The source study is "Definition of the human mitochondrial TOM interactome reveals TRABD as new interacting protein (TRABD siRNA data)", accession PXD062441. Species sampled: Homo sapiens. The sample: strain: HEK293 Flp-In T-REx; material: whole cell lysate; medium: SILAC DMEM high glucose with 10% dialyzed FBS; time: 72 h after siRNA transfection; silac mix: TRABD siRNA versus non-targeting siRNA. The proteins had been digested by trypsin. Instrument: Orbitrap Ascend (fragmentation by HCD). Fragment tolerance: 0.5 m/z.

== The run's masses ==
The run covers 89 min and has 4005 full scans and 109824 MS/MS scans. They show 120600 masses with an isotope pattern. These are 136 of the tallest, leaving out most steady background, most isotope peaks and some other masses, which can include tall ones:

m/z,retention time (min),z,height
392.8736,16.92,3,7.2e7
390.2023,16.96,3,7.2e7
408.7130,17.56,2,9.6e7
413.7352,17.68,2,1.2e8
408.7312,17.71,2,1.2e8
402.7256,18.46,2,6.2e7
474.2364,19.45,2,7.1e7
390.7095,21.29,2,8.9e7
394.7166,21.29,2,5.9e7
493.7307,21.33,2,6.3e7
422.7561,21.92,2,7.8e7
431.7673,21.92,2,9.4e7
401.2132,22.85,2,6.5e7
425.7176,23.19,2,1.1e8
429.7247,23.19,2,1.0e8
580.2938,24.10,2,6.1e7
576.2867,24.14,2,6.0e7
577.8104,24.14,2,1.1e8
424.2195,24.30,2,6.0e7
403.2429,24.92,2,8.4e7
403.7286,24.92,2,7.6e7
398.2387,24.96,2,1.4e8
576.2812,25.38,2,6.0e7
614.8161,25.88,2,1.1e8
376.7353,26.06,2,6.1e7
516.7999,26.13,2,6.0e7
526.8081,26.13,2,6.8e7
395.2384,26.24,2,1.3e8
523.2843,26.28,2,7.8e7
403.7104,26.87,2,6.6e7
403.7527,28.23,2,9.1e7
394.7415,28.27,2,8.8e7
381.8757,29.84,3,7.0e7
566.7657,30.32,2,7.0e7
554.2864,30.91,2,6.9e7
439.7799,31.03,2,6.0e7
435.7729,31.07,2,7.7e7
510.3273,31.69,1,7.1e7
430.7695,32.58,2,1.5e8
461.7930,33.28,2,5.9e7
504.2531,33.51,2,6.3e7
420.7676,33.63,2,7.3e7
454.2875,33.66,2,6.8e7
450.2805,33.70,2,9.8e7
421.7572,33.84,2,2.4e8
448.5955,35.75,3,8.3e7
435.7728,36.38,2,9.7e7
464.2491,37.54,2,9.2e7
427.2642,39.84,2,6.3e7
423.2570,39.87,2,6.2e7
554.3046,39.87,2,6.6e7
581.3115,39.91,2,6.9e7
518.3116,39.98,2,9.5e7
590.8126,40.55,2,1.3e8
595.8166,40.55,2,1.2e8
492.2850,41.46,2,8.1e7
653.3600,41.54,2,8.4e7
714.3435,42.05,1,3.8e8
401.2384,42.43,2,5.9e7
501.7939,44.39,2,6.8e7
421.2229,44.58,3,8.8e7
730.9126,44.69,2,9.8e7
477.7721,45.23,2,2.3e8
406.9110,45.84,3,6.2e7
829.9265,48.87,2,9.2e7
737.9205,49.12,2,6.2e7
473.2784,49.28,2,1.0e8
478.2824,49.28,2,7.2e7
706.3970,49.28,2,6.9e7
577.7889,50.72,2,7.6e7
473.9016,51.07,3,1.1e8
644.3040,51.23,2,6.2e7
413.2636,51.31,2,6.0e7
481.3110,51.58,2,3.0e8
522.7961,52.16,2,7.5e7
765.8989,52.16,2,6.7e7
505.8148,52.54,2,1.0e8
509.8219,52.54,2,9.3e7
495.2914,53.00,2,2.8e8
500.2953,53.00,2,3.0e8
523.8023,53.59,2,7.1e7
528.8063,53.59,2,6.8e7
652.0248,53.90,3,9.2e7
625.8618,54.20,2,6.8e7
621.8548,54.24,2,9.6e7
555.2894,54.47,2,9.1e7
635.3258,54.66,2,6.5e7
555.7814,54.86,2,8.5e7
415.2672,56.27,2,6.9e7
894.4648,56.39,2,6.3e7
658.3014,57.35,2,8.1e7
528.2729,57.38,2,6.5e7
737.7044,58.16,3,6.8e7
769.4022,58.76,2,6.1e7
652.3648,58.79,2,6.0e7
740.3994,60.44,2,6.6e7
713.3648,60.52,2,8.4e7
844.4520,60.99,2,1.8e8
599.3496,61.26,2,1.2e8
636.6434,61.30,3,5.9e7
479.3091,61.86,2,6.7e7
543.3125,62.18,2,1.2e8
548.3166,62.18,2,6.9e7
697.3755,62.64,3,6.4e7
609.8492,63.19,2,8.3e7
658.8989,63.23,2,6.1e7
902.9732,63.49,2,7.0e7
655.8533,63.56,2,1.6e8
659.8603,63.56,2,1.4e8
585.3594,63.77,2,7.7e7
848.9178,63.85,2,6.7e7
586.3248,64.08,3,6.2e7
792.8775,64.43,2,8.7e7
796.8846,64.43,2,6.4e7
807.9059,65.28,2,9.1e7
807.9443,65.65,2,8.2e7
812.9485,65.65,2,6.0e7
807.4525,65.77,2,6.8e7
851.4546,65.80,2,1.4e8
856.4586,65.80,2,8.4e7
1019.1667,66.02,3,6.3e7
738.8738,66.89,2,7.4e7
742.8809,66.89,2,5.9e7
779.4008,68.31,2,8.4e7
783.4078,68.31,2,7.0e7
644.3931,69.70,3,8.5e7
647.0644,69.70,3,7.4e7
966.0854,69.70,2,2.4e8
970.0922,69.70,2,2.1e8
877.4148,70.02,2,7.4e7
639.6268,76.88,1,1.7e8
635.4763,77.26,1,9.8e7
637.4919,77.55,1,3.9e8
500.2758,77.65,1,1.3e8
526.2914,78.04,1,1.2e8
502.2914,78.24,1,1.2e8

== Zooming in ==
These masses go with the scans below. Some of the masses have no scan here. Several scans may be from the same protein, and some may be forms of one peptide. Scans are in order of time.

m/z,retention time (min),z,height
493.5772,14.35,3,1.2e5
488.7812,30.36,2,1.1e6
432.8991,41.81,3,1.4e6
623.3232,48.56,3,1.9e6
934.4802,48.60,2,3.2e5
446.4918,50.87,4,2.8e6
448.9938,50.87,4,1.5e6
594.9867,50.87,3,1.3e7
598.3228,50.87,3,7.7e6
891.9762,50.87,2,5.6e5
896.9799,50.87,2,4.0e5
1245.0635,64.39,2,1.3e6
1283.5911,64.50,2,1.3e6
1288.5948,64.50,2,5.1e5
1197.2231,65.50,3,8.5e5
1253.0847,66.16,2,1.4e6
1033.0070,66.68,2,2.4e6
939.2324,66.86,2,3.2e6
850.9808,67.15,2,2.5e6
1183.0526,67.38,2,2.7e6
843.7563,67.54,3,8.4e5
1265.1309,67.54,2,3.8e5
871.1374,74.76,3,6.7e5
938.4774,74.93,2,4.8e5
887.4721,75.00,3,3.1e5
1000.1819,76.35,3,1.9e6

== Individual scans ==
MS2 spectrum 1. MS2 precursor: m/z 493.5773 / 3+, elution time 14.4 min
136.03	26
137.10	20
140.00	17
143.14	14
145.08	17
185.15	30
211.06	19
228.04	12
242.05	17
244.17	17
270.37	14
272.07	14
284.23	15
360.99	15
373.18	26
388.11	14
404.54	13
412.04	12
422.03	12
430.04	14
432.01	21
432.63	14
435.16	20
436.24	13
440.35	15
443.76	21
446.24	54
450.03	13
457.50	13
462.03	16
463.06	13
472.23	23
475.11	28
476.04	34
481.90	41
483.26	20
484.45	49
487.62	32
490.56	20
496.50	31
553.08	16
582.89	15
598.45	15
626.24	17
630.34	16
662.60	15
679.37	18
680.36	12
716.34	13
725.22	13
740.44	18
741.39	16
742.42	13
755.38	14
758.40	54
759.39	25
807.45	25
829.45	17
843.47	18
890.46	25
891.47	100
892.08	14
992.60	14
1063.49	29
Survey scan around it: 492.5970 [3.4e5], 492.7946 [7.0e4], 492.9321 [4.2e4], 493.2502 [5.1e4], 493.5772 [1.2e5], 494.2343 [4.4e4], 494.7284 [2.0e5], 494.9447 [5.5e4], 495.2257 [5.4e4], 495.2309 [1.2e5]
Peaks accounted for:
- y2, 270.37
- y5, 679.37
- y7, 891.47
- y7²⁺, 446.24
- y8, 992.60
- y8²⁺, 496.50
- y9, 1063.49
- y10²⁺, 582.89
- y11²⁺, 626.24
- b2, 228.04
- b2-NH3, 211.06
- parent-H2O³⁺, 487.62
Match: INSTATPDQDR(+10)DK(+8) (prob. 99%)
From: STE20-like serine/threonine-protein kinase (SLK, Q9H2G2)

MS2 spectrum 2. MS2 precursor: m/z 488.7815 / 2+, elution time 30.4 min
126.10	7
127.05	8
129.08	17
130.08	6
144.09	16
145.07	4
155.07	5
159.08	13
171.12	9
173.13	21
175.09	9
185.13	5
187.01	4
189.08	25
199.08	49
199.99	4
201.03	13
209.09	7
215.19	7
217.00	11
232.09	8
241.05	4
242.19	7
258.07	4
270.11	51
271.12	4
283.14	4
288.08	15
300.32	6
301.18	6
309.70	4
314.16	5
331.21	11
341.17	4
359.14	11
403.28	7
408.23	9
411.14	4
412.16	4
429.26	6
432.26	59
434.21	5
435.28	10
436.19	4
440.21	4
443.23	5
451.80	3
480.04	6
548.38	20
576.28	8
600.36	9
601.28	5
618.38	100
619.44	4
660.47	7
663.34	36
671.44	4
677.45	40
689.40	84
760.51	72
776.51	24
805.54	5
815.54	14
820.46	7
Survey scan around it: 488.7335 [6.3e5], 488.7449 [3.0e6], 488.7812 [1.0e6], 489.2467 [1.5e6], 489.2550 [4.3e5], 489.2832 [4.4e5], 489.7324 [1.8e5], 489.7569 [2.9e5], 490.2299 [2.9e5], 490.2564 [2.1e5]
Peaks accounted for:
- y1, 175.09
- y2, 288.08
- y3, 435.28
- y4, 548.38
- y5, 677.45
- y6, 805.54
- y6²⁺, 403.28
- b2, 300.32
- b3, 429.26
- b5, 689.40
- y5-NH3, 660.47
- b2-NH3, 283.14
- b3-H2O, 411.14
- b3-NH3, 412.16
- b5-H2O, 671.44
- a1, 144.09
- y3 isotope, 436.19
Match: (cam)-NKEIFLR (prob. 80%); else none of these (prob. 20%)
From: Heat shock protein HSP 90-beta (HSP90AB1, P08238) (or a close relative), if the peptide is right

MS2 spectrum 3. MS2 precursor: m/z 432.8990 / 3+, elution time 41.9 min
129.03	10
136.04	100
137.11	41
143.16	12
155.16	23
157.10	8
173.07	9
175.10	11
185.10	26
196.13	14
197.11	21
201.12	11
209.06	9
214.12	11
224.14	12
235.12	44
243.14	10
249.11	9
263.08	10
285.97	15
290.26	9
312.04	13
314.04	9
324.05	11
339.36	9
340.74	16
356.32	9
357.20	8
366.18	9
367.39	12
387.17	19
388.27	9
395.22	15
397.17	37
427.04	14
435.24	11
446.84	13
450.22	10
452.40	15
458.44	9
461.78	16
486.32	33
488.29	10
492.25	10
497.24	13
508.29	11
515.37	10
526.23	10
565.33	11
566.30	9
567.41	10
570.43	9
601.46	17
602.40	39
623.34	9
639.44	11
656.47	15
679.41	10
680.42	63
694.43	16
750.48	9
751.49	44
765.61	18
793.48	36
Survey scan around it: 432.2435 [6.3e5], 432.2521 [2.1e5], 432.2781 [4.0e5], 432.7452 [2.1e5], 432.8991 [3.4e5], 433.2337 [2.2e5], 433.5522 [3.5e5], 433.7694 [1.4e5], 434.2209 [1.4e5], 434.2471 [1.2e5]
Peaks accounted for:
- y1, 155.16
- y4, 486.32
- y5, 623.34
- y6, 680.42
- y6²⁺, 340.74
- y7, 793.48
- y7²⁺, 397.17
- y8²⁺, 446.84
- b6-H2O, 656.47
- imm(Y), 136.04
Match: QLYVLGHEAMK(+8) (prob. 99%)
From: Ubiquitin-like modifier-activating enzyme 1 (UBA1, P22314)

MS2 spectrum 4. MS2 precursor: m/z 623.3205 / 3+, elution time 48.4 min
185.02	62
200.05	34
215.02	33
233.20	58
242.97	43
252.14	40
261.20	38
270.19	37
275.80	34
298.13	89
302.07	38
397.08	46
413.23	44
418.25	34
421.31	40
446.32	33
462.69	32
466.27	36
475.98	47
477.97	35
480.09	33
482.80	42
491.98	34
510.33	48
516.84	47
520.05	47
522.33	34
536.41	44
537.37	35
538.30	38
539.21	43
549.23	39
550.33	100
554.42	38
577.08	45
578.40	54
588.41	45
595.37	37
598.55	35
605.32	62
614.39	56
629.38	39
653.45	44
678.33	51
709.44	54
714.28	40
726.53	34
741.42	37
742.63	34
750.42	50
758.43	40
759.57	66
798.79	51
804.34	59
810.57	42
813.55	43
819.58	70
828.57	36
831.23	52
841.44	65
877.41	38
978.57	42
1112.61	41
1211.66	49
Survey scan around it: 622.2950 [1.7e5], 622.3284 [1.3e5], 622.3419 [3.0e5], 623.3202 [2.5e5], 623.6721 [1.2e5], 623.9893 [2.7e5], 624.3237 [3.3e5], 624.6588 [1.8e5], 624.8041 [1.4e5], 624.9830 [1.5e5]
Peaks accounted for:
- y1, 185.02
- y3, 413.23
- y4, 550.33
- y5, 678.33
- y6, 841.44
- y9, 1112.61
- y10, 1211.66
- y13²⁺, 804.34
- b2, 261.20
- a2, 233.20
Match: FIC(cam)HVVGITYQHIDR(+10) (prob. 99%)
From: Eukaryotic translation initiation factor 3 subunit K (EIF3K, Q9UBQ5)

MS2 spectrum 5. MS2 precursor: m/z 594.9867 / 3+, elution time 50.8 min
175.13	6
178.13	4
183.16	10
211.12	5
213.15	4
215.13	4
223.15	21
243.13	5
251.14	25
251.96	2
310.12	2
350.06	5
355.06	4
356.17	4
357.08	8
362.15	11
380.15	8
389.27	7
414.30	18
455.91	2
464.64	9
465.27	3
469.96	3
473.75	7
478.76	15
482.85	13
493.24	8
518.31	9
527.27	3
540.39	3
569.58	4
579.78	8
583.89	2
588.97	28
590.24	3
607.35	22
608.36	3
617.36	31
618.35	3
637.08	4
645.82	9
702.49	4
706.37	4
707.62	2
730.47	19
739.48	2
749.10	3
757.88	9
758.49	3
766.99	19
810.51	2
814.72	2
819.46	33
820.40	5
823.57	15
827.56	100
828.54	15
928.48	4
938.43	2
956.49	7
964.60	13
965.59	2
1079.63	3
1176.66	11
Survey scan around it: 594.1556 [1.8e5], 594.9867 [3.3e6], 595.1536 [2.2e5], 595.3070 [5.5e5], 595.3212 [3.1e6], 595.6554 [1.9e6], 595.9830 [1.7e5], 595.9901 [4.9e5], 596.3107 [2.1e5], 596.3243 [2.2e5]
Peaks accounted for:
- y1, 175.13
- y3, 389.27
- y4, 518.31
- y5, 617.36
- y6, 730.47
- y7, 827.56
- y7²⁺, 414.30
- y8, 964.60
- y8²⁺, 482.85
- y9, 1079.63
- y9²⁺, 540.39
- y10, 1176.66
- y11²⁺, 645.82
- y12²⁺, 702.49
- y13²⁺, 766.99
- y14²⁺, 823.57
- b2, 251.14
- b3, 380.15
- b4, 493.24
- b5, 607.35
- b7, 819.46
- b8, 956.49
- b8²⁺, 478.76
- b9²⁺, 527.27
- b10²⁺, 583.89
- y7-NH3, 810.51
- y13-H2O²⁺, 757.88
- b3-H2O, 362.15
- b8-H2O, 938.43
- a2, 223.15
- b5 isotope, 608.36
- y5 isotope, 618.35
- b7 isotope, 820.40
- y7 isotope, 828.54
- y8 isotope, 965.59
Match: HLEINPDHPIVETLR (prob. 99%)
From: Heat shock protein HSP 90-beta (HSP90AB1, P08238)

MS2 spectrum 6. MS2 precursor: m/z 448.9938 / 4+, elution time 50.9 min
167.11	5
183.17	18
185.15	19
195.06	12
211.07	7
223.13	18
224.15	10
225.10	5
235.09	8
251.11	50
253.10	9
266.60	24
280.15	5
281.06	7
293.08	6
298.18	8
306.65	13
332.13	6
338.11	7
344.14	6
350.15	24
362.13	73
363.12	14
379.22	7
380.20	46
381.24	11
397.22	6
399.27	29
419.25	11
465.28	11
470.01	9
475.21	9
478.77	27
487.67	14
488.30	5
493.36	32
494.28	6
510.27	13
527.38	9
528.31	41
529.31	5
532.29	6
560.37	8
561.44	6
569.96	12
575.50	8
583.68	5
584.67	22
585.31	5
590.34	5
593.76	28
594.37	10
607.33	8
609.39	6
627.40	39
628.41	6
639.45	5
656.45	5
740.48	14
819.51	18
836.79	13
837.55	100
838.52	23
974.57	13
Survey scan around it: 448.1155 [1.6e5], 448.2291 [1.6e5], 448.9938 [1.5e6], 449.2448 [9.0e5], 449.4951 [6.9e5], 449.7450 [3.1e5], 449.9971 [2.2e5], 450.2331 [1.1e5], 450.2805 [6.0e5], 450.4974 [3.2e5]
Against scan 5, the neutral mass is about 10.01 Da heavier. Recurring here: that scan's b2, b3, b4, b5 and b9²⁺. Shifted by that mass: that scan's y1 to 185.15, y3 to 399.27, y4 to 528.31, y5 to 627.40, y6 to 740.48.
Peaks accounted for:
- y1, 185.15
- y2, 298.18
- y3, 399.27
- y4, 528.31
- y5, 627.40
- y6, 740.48
- y7, 837.55
- y7²⁺, 419.25
- y8, 974.57
- y8²⁺, 487.67
- y10²⁺, 593.76
- b2, 251.11
- b3, 380.20
- b4, 493.36
- b5, 607.33
- b9²⁺, 527.38
- y1-H2O, 167.11
- y2-H2O, 280.15
- y4-H2O, 510.27
- y5-H2O, 609.39
- b3-H2O, 362.13
- b4-H2O, 475.21
- b5-NH3, 590.34
- a2, 223.13
- a4, 465.28
- b8²⁺ or y8-H2O²⁺, 478.77
- b3-H2O isotope, 363.12
- b4 isotope, 494.28
- y4 isotope, 529.31
- y5 isotope, 628.41
- y7 isotope, 838.52
Match: HLEINPDHPIVETLR(+10) (prob. 99%)
From: Heat shock protein HSP 90-beta (HSP90AB1, P08238)

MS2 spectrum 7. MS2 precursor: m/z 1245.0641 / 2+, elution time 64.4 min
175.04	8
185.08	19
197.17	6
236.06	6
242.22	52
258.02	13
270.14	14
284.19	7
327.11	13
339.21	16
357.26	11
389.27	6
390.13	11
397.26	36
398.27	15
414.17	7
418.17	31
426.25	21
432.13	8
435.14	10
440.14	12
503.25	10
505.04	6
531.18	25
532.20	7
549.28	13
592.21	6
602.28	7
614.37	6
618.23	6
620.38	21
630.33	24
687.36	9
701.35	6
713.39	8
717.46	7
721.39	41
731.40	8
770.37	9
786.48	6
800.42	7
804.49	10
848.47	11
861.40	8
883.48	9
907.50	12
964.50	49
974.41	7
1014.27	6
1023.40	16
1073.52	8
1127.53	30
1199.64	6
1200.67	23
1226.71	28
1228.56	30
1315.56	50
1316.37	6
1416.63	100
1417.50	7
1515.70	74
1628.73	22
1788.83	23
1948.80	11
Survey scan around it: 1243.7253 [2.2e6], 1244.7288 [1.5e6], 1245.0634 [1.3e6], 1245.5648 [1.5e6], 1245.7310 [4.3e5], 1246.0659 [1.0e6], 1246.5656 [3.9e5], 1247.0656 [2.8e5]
Peaks accounted for:
- y1, 175.04
- y3, 435.14
- y4, 549.28
- y5, 620.38
- y6, 721.39
- y7, 907.50
- y8, 964.50
- y9, 1127.53
- y10, 1228.56
- y11, 1315.56
- y12, 1416.63
- y13, 1515.70
- y14, 1628.73
- y15, 1788.83
- y16, 1948.80
- y17²⁺, 1023.40
- b2, 270.14
- b3, 357.26
- b6, 701.35
- b7, 861.40
- b8, 974.41
- b9, 1073.52
- y3-NH3, 418.17
- y4-H2O, 531.18
- y5-H2O, 602.28
- b3-H2O, 339.21
- b4-H2O, 426.25
- a2, 242.22
- y11 isotope, 1316.37
- y12 isotope, 1417.50
Match: (cam)-LVSSPC(cam)C(cam)IVTSTYGWTANMER (prob. 60%); else none of these (prob. 40%)
From: Heat shock protein HSP 90-beta (HSP90AB1, P08238), if the peptide is right

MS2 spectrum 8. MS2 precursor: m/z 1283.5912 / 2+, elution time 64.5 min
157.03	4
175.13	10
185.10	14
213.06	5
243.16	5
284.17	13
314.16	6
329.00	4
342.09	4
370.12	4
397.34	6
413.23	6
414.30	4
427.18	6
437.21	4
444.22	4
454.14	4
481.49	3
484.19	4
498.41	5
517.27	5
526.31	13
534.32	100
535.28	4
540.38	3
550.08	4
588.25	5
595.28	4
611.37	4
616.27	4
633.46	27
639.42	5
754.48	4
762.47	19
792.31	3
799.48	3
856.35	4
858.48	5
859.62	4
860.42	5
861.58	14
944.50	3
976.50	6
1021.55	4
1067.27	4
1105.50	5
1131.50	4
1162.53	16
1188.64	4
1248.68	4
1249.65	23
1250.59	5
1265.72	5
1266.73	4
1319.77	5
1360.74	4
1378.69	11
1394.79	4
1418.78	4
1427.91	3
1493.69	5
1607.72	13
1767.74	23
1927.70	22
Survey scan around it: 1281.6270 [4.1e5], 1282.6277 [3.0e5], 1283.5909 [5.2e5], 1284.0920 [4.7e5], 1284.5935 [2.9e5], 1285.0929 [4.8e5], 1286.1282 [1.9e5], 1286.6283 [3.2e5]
Peaks accounted for:
- y1, 175.13
- y3, 437.21
- y4, 534.32
- y5, 633.46
- y6, 762.47
- y7, 861.58
- y8, 976.50
- y9, 1105.50
- y10, 1162.53
- y11, 1249.65
- y12, 1378.69
- y13, 1493.69
- y14, 1607.72
- y15, 1767.74
- y16, 1927.70
- b2, 185.10
- b3, 284.17
- b4, 397.34
- b5, 526.31
- b6, 639.42
- b7, 799.48
- b10, 1188.64
- y4-NH3, 517.27
- y12-H2O, 1360.74
- a5, 498.41
- a6, 611.37
- y4 isotope, 535.28
- y11 isotope, 1250.59
Match: ALVLELC(cam)C(cam)NDESGEDVEVPYVR (prob. 99%)
From: Ubiquitin-like modifier-activating enzyme 1 (UBA1, P22314)

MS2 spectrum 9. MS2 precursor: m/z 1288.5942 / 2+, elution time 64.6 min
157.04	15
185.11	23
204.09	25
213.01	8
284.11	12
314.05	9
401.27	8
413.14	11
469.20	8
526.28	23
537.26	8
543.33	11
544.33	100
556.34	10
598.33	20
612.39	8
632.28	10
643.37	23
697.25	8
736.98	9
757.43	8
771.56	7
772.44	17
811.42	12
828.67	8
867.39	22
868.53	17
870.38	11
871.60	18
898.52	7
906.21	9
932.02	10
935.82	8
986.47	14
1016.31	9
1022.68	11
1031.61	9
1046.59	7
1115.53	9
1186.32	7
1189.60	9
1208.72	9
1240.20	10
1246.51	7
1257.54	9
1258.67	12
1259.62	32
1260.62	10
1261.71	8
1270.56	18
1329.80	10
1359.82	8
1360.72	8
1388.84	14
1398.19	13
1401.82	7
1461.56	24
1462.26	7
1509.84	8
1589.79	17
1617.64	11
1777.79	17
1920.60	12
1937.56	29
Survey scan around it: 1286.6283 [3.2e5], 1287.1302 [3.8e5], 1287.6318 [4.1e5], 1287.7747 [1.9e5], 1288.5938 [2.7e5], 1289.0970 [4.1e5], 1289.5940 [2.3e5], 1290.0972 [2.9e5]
Relative to scan 8, the neutral mass is about 10.01 Da heavier. Recurring here: that scan's b5. Shifted by that mass: that scan's y4 to 544.33, y5 to 643.37, y6 to 772.44, y7 to 871.60, y8 to 986.47.
Peaks accounted for:
- y4, 544.33
- y5, 643.37
- y6, 772.44
- y7, 871.60
- y8, 986.47
- y9, 1115.53
- y11, 1259.62
- y12, 1388.84
- y14, 1617.64
- y15, 1777.79
- b5, 526.28
- b13, 1461.56
- a2, 157.04
- a7, 771.56
- y1 or b2, 185.11
- y2 or b3, 284.11
- y11 isotope, 1260.62
Match: ALVLELC(cam)C(cam)NDESGEDVEVPYVR(+10) (prob. 99%)
From: Ubiquitin-like modifier-activating enzyme 1 (UBA1, P22314)

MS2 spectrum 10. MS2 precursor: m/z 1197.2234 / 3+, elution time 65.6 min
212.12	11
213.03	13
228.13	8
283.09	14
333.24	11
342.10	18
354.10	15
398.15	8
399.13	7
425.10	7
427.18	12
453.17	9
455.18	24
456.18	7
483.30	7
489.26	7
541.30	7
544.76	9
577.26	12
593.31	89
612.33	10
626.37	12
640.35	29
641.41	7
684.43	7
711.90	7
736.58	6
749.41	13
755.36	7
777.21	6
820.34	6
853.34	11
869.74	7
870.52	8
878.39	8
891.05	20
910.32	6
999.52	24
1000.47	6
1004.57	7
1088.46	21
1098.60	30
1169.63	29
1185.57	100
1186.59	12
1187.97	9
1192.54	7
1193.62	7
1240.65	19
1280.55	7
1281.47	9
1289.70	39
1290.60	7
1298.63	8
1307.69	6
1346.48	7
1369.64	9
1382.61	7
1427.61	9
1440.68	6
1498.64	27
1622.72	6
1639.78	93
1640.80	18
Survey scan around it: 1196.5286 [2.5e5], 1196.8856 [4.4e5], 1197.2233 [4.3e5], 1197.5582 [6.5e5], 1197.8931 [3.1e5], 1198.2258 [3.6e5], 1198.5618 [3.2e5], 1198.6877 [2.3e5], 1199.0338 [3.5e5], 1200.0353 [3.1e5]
Peaks accounted for:
- y3, 333.24
- y5, 577.26
- y7, 749.41
- y8, 878.39
- y10, 1088.46
- y10²⁺, 544.76
- y11, 1185.57
- y11²⁺, 593.31
- y12, 1298.63
- y13, 1427.61
- y15, 1639.78
- y15²⁺, 820.34
- b2, 228.13
- b4, 398.15
- b6, 626.37
- b7, 755.36
- b8, 870.52
- b9, 999.52
- b10, 1098.60
- b11, 1169.63
- b12, 1240.65
- b13, 1369.64
- b14, 1498.64
- b17²⁺, 891.05
- y15-NH3, 1622.72
- b28-H2O²⁺, 1440.68
- a5, 483.30
- b9 isotope, 1000.47
- y11 isotope, 1186.59
- y15 isotope, 1640.80
Match: (cam)-LGLGIDEDEVAAEEPNAAVPDEIPPLEGDEDASR (prob. 70%); else none of these (prob. 30%)
From: Heat shock protein HSP 90-beta (HSP90AB1, P08238), if the peptide is right

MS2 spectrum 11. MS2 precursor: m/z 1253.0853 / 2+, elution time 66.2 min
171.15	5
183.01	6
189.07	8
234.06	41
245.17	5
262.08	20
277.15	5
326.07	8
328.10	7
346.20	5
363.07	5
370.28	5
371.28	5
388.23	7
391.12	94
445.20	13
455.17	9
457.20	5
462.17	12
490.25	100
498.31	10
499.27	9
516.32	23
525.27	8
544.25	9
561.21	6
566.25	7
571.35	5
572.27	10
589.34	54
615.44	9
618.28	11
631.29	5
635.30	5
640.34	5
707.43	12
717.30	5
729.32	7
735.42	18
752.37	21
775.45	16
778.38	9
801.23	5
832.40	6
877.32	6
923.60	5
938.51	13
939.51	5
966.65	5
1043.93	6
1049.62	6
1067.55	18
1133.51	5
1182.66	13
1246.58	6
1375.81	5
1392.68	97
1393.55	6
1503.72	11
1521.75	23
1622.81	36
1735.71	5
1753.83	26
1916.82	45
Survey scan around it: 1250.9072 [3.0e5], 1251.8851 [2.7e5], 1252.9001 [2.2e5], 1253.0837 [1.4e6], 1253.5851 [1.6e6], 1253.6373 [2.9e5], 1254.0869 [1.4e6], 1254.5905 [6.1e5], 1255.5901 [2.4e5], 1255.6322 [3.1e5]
Peaks accounted for:
- y3, 388.23
- y4, 516.32
- y5, 615.44
- y6, 775.45
- y7, 938.51
- y8, 1067.55
- y9, 1182.66
- y11, 1392.68
- y12, 1521.75
- y13, 1622.81
- y14, 1753.83
- y15, 1916.82
- b2, 262.08
- b3, 391.12
- b4, 490.25
- b5, 589.34
- b6, 752.37
- y3-H2O, 370.28
- y3-NH3, 371.28
- y4-H2O, 498.31
- y11-NH3, 1375.81
- y12-H2O, 1503.72
- y14-H2O, 1735.71
- b2-NH3, 245.17
- b5-H2O, 571.35
- b5-NH3, 572.27
- a2, 234.06
- a3, 363.07
- a4, 462.17
- a5, 561.21
- y7 isotope, 939.51
- y11 isotope, 1393.55
Match: (cam)-GFEVVYMTEPIDEYC(cam)VQQLK (prob. 70%); else none of these (prob. 30%)
From: Heat shock protein HSP 90-beta (HSP90AB1, P08238) (or a close relative), if the peptide is right

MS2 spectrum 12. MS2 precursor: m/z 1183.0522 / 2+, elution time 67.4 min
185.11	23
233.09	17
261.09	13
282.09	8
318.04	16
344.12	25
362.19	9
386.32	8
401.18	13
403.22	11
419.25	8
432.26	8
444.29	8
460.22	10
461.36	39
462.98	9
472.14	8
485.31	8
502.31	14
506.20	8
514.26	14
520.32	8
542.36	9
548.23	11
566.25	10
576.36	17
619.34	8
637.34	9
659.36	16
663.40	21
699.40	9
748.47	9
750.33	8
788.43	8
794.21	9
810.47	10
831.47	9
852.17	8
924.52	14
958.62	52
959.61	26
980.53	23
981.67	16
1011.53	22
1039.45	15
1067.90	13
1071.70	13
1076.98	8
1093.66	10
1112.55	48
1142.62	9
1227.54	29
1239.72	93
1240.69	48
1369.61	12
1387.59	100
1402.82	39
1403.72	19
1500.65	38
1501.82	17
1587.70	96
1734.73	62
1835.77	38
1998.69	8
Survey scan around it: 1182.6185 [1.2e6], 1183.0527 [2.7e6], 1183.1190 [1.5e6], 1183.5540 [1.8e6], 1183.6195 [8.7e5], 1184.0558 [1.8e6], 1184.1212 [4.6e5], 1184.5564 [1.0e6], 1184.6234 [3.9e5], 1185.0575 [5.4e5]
Peaks accounted for:
- y1, 185.11
- y3, 461.36
- y4, 576.36
- y5, 663.40
- y6, 810.47
- y7, 924.52
- y8, 1011.53
- y9, 1112.55
- y10, 1227.54
- y11, 1387.59
- y12, 1500.65
- y13, 1587.70
- y14, 1734.73
- y15, 1835.77
- y18²⁺, 1076.98
- y3-NH3, 444.29
- y11-H2O, 1369.61
- y17-H2O²⁺, 1039.45
- a5, 502.31
- a7, 750.33
- y12 isotope, 1501.82
Match: VLGPYTFSIC(cam)DTSNFSDYIR(+10) (prob. 99%)
From: Ubiquitin-like modifier-activating enzyme 1 (UBA1, P22314)

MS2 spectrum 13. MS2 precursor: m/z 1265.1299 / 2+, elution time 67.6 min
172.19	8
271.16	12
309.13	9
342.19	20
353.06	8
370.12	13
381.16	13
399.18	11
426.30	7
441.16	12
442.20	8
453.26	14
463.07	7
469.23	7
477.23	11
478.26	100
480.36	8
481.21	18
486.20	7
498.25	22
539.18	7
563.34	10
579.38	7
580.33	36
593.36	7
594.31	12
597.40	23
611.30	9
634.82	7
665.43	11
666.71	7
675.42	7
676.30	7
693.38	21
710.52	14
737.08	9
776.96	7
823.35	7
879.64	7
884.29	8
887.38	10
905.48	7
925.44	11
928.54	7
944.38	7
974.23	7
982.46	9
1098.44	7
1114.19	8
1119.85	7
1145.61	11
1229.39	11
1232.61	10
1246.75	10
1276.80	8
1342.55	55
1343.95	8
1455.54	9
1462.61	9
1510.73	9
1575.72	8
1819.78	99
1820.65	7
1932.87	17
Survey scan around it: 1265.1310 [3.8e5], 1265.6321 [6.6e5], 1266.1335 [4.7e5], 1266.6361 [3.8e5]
Peaks accounted for:
- y4, 478.26
- y5, 593.36
- y9, 982.46
- y10, 1145.61
- y11, 1232.61
- y13, 1462.61
- y14, 1575.72
- y16, 1819.78
- y17, 1932.87
- b2, 172.19
- b3, 271.16
- b4, 399.18
- b5, 498.25
- b6, 597.40
- b7, 710.52
- b5-H2O, 480.36
- b5-NH3, 481.21
- b6-H2O, 579.38
- b6-NH3, 580.33
- b7-NH3, 693.38
- y3 or b4-H2O, 381.16
- y16 isotope, 1820.65
Match: GNVQVVIPFLTESYSSSQDPPEK(+8) (prob. 99%)
From: Ubiquitin-like modifier-activating enzyme 1 (UBA1, P22314)

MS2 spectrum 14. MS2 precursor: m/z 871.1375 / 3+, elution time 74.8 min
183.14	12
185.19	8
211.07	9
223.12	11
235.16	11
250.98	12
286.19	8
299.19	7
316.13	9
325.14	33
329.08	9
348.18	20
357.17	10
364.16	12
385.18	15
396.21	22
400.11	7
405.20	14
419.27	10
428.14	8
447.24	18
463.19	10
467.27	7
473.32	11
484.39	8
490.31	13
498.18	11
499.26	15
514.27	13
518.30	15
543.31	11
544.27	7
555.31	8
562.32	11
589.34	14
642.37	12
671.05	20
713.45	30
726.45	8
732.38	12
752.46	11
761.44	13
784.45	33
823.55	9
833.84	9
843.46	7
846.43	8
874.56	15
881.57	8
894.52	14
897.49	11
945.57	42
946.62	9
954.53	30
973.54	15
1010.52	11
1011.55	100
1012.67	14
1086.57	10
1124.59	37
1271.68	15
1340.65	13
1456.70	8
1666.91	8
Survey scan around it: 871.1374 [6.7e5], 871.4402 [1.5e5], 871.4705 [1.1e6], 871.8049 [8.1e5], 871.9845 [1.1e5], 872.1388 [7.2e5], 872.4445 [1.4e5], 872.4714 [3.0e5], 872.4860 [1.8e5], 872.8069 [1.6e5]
Peaks accounted for:
- y2, 286.19
- y3, 385.18
- y4, 514.27
- y5, 642.37
- y6, 713.45
- y6²⁺, 357.17
- y7, 784.45
- y8, 897.49
- y9, 954.53
- y10, 1011.55
- y11, 1124.59
- y12, 1271.68
- y14, 1456.70
- y16, 1666.91
- y16²⁺, 833.84
- b2, 185.19
- b3, 348.18
- b4, 447.24
- b5, 518.30
- b6, 589.34
- b8, 761.44
- b9, 874.56
- b10, 945.57
- b10²⁺, 473.32
- b14, 1340.65
- b14²⁺, 671.05
- a4, 419.27
- a5, 490.31
- a9, 846.43
- b10 isotope, 946.62
- y10 isotope, 1012.67
Match: LAYVAAGDLAPINAFIGGLAAQEVMK(+8) (prob. 99%)
From: Ubiquitin-like modifier-activating enzyme 1 (UBA1, P22314)

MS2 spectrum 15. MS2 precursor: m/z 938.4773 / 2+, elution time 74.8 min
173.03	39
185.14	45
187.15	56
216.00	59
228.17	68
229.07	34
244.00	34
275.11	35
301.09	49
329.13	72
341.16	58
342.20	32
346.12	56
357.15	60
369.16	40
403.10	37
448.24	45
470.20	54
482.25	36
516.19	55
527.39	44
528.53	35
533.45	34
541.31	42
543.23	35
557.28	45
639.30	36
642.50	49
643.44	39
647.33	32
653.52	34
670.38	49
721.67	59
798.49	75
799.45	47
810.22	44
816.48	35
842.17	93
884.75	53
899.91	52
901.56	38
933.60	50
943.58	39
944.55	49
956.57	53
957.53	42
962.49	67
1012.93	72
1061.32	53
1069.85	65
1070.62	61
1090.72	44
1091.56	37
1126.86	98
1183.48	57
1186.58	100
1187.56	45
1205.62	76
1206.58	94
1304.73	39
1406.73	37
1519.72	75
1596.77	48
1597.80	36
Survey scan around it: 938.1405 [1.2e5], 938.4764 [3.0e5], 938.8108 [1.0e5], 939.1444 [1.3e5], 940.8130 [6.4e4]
Peaks accounted for:
- y9, 962.49
- y11, 1206.58
- y13, 1406.73
- y14, 1519.72
- b1, 244.00
- b2, 357.15
- b3, 470.20
- b4, 541.31
- b5, 670.38
- a1, 216.00
- a2, 329.13
Match: (cam)-WLLAEMLGDLSDSQLK (prob. 40%); else none of these (prob. 60%)
From: Eukaryotic translation initiation factor 3 subunit K (EIF3K, Q9UBQ5), if the peptide is right

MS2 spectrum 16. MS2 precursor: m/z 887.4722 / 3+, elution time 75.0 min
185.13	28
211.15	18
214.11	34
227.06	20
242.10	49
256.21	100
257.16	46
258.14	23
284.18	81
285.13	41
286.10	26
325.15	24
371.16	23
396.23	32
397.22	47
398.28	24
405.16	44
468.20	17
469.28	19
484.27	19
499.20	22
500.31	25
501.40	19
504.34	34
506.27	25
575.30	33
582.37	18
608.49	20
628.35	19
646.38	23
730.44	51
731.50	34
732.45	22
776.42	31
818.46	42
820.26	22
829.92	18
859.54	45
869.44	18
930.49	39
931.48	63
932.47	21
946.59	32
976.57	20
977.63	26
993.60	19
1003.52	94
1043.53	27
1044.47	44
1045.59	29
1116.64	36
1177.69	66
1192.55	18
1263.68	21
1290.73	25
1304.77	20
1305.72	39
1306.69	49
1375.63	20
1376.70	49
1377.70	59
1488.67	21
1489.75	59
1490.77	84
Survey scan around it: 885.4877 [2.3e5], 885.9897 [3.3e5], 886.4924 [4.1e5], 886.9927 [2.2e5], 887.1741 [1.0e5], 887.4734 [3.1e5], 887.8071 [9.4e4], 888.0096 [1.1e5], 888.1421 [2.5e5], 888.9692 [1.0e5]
Peaks accounted for:
- y4, 506.27
- y7, 776.42
- y9, 946.59
- y10, 1003.52
- y11, 1116.64
- y12, 1263.68
- y21²⁺, 1043.53
- b2, 242.10
- b3, 405.16
- b4, 504.34
- b5, 575.30
- b6, 646.38
- b8, 818.46
- b9, 931.48
- b24²⁺, 1192.55
- b6-H2O, 628.35
- a2, 214.11
- y16²⁺ or b16²⁺, 829.92
- b9 isotope, 932.47
Match: (cam)-LAYVAAGDLAPINAFIGGLAAQEVMK (prob. 70%); else none of these (prob. 30%)
From: Ubiquitin-like modifier-activating enzyme 1 (UBA1, P22314), if the peptide is right

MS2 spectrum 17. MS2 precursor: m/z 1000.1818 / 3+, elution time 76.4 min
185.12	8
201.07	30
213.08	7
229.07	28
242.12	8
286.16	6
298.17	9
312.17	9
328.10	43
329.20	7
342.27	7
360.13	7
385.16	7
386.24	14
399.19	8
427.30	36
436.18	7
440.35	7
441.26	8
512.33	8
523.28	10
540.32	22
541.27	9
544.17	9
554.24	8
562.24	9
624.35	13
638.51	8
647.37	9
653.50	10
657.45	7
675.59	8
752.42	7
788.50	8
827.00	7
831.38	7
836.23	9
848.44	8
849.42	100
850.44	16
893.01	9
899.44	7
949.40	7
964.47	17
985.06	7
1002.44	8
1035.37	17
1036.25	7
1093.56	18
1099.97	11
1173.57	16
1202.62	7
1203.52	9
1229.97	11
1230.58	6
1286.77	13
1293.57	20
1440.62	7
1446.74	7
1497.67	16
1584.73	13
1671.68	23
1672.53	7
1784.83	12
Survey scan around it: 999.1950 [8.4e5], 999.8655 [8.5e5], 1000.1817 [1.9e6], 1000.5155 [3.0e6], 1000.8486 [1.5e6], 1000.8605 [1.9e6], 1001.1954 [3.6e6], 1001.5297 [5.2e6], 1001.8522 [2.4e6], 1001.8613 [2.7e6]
Peaks accounted for:
- y1, 185.12
- y3, 386.24
- y4, 523.28
- y5, 624.35
- y6, 752.42
- y7, 849.42
- y8, 964.47
- y9, 1093.56
- y11, 1293.57
- y11²⁺, 647.37
- y12, 1440.62
- y13, 1497.67
- y14, 1584.73
- y15, 1671.68
- y15²⁺, 836.23
- y16, 1784.83
- y16²⁺, 893.01
- y17²⁺, 949.40
- y18²⁺, 985.06
- y19²⁺, 1035.37
- y20²⁺, 1099.97
- y21²⁺, 1173.57
- y23²⁺, 1286.77
- b2, 229.07
- b3, 328.10
- b4, 427.30
- b5, 540.32
- b6, 653.50
- y7-H2O, 831.38
- a2, 201.07
- a4, 399.19
- a5, 512.33
- y22²⁺ or b23-H2O²⁺, 1229.97
- b5 isotope, 541.27
- y7 isotope, 850.44
- y15 isotope, 1672.53
Match: DLVVLLFETALLSSGFSLEDPQTHSNR(+10) (prob. 99%)
From: Heat shock protein HSP 90-beta (HSP90AB1, P08238)

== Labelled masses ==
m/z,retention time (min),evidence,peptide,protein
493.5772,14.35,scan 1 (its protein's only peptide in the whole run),INSTATPDQDR(+10)DK(+8),SLK (rests on one peptide)
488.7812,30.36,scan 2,(cam)-NKEIFLR (uncertain),"HSP90AB1 (or a close relative), if the peptide is right"
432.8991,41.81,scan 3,QLYVLGHEAMK(+8),UBA1
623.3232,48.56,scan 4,FIC(cam)HVVGITYQHIDR(+10),EIF3K
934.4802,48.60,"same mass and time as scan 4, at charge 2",FIC(cam)HVVGITYQHIDR(+10),EIF3K
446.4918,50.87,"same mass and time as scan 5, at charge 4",HLEINPDHPIVETLR,HSP90AB1
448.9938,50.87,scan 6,HLEINPDHPIVETLR(+10),HSP90AB1
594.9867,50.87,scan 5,HLEINPDHPIVETLR,HSP90AB1
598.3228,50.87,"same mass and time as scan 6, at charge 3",HLEINPDHPIVETLR(+10),HSP90AB1
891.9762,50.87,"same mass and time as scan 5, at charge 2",HLEINPDHPIVETLR,HSP90AB1
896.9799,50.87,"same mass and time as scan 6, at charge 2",HLEINPDHPIVETLR(+10),HSP90AB1
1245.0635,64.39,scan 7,(cam)-LVSSPC(cam)C(cam)IVTSTYGWTANMER (uncertain),"HSP90AB1, if the peptide is right"
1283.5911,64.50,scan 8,ALVLELC(cam)C(cam)NDESGEDVEVPYVR,UBA1
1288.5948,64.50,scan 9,ALVLELC(cam)C(cam)NDESGEDVEVPYVR(+10),UBA1
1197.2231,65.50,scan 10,(cam)-LGLGIDEDEVAAEEPNAAVPDEIPPLEGDEDASR (uncertain),"HSP90AB1, if the peptide is right"
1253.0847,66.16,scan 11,(cam)-GFEVVYMTEPIDEYC(cam)VQQLK (uncertain),"HSP90AB1 (or a close relative), if the peptide is right"
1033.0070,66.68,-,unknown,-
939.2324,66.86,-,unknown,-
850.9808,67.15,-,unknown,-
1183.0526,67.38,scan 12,VLGPYTFSIC(cam)DTSNFSDYIR(+10),UBA1
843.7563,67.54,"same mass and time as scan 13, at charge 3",GNVQVVIPFLTESYSSSQDPPEK(+8),UBA1
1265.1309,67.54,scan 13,GNVQVVIPFLTESYSSSQDPPEK(+8),UBA1
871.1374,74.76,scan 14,LAYVAAGDLAPINAFIGGLAAQEVMK(+8),UBA1
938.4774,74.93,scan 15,(cam)-WLLAEMLGDLSDSQLK (only a guess),"EIF3K, if the peptide is right"
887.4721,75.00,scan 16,(cam)-LAYVAAGDLAPINAFIGGLAAQEVMK (uncertain),"UBA1, if the peptide is right"
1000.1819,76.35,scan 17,DLVVLLFETALLSSGFSLEDPQTHSNR(+10),HSP90AB1

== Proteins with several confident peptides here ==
- Scans 3, 8, 9, 12, 13 and 14: 5 peptides of Ubiquitin-like modifier-activating enzyme 1 (UBA1, P22314). These scans cover residues 58-68, 269-288, 386-411, 605-627 and 1033-1054 of its 1058 residues. Scan 16 may belong here too.
- Scans 5, 6 and 17: 2 peptides of Heat shock protein HSP 90-beta (HSP90AB1, P08238). These scans cover residues 625-639 and 653-679 of its 724 residues. Scans 2, 7, 10 and 11 may belong here too.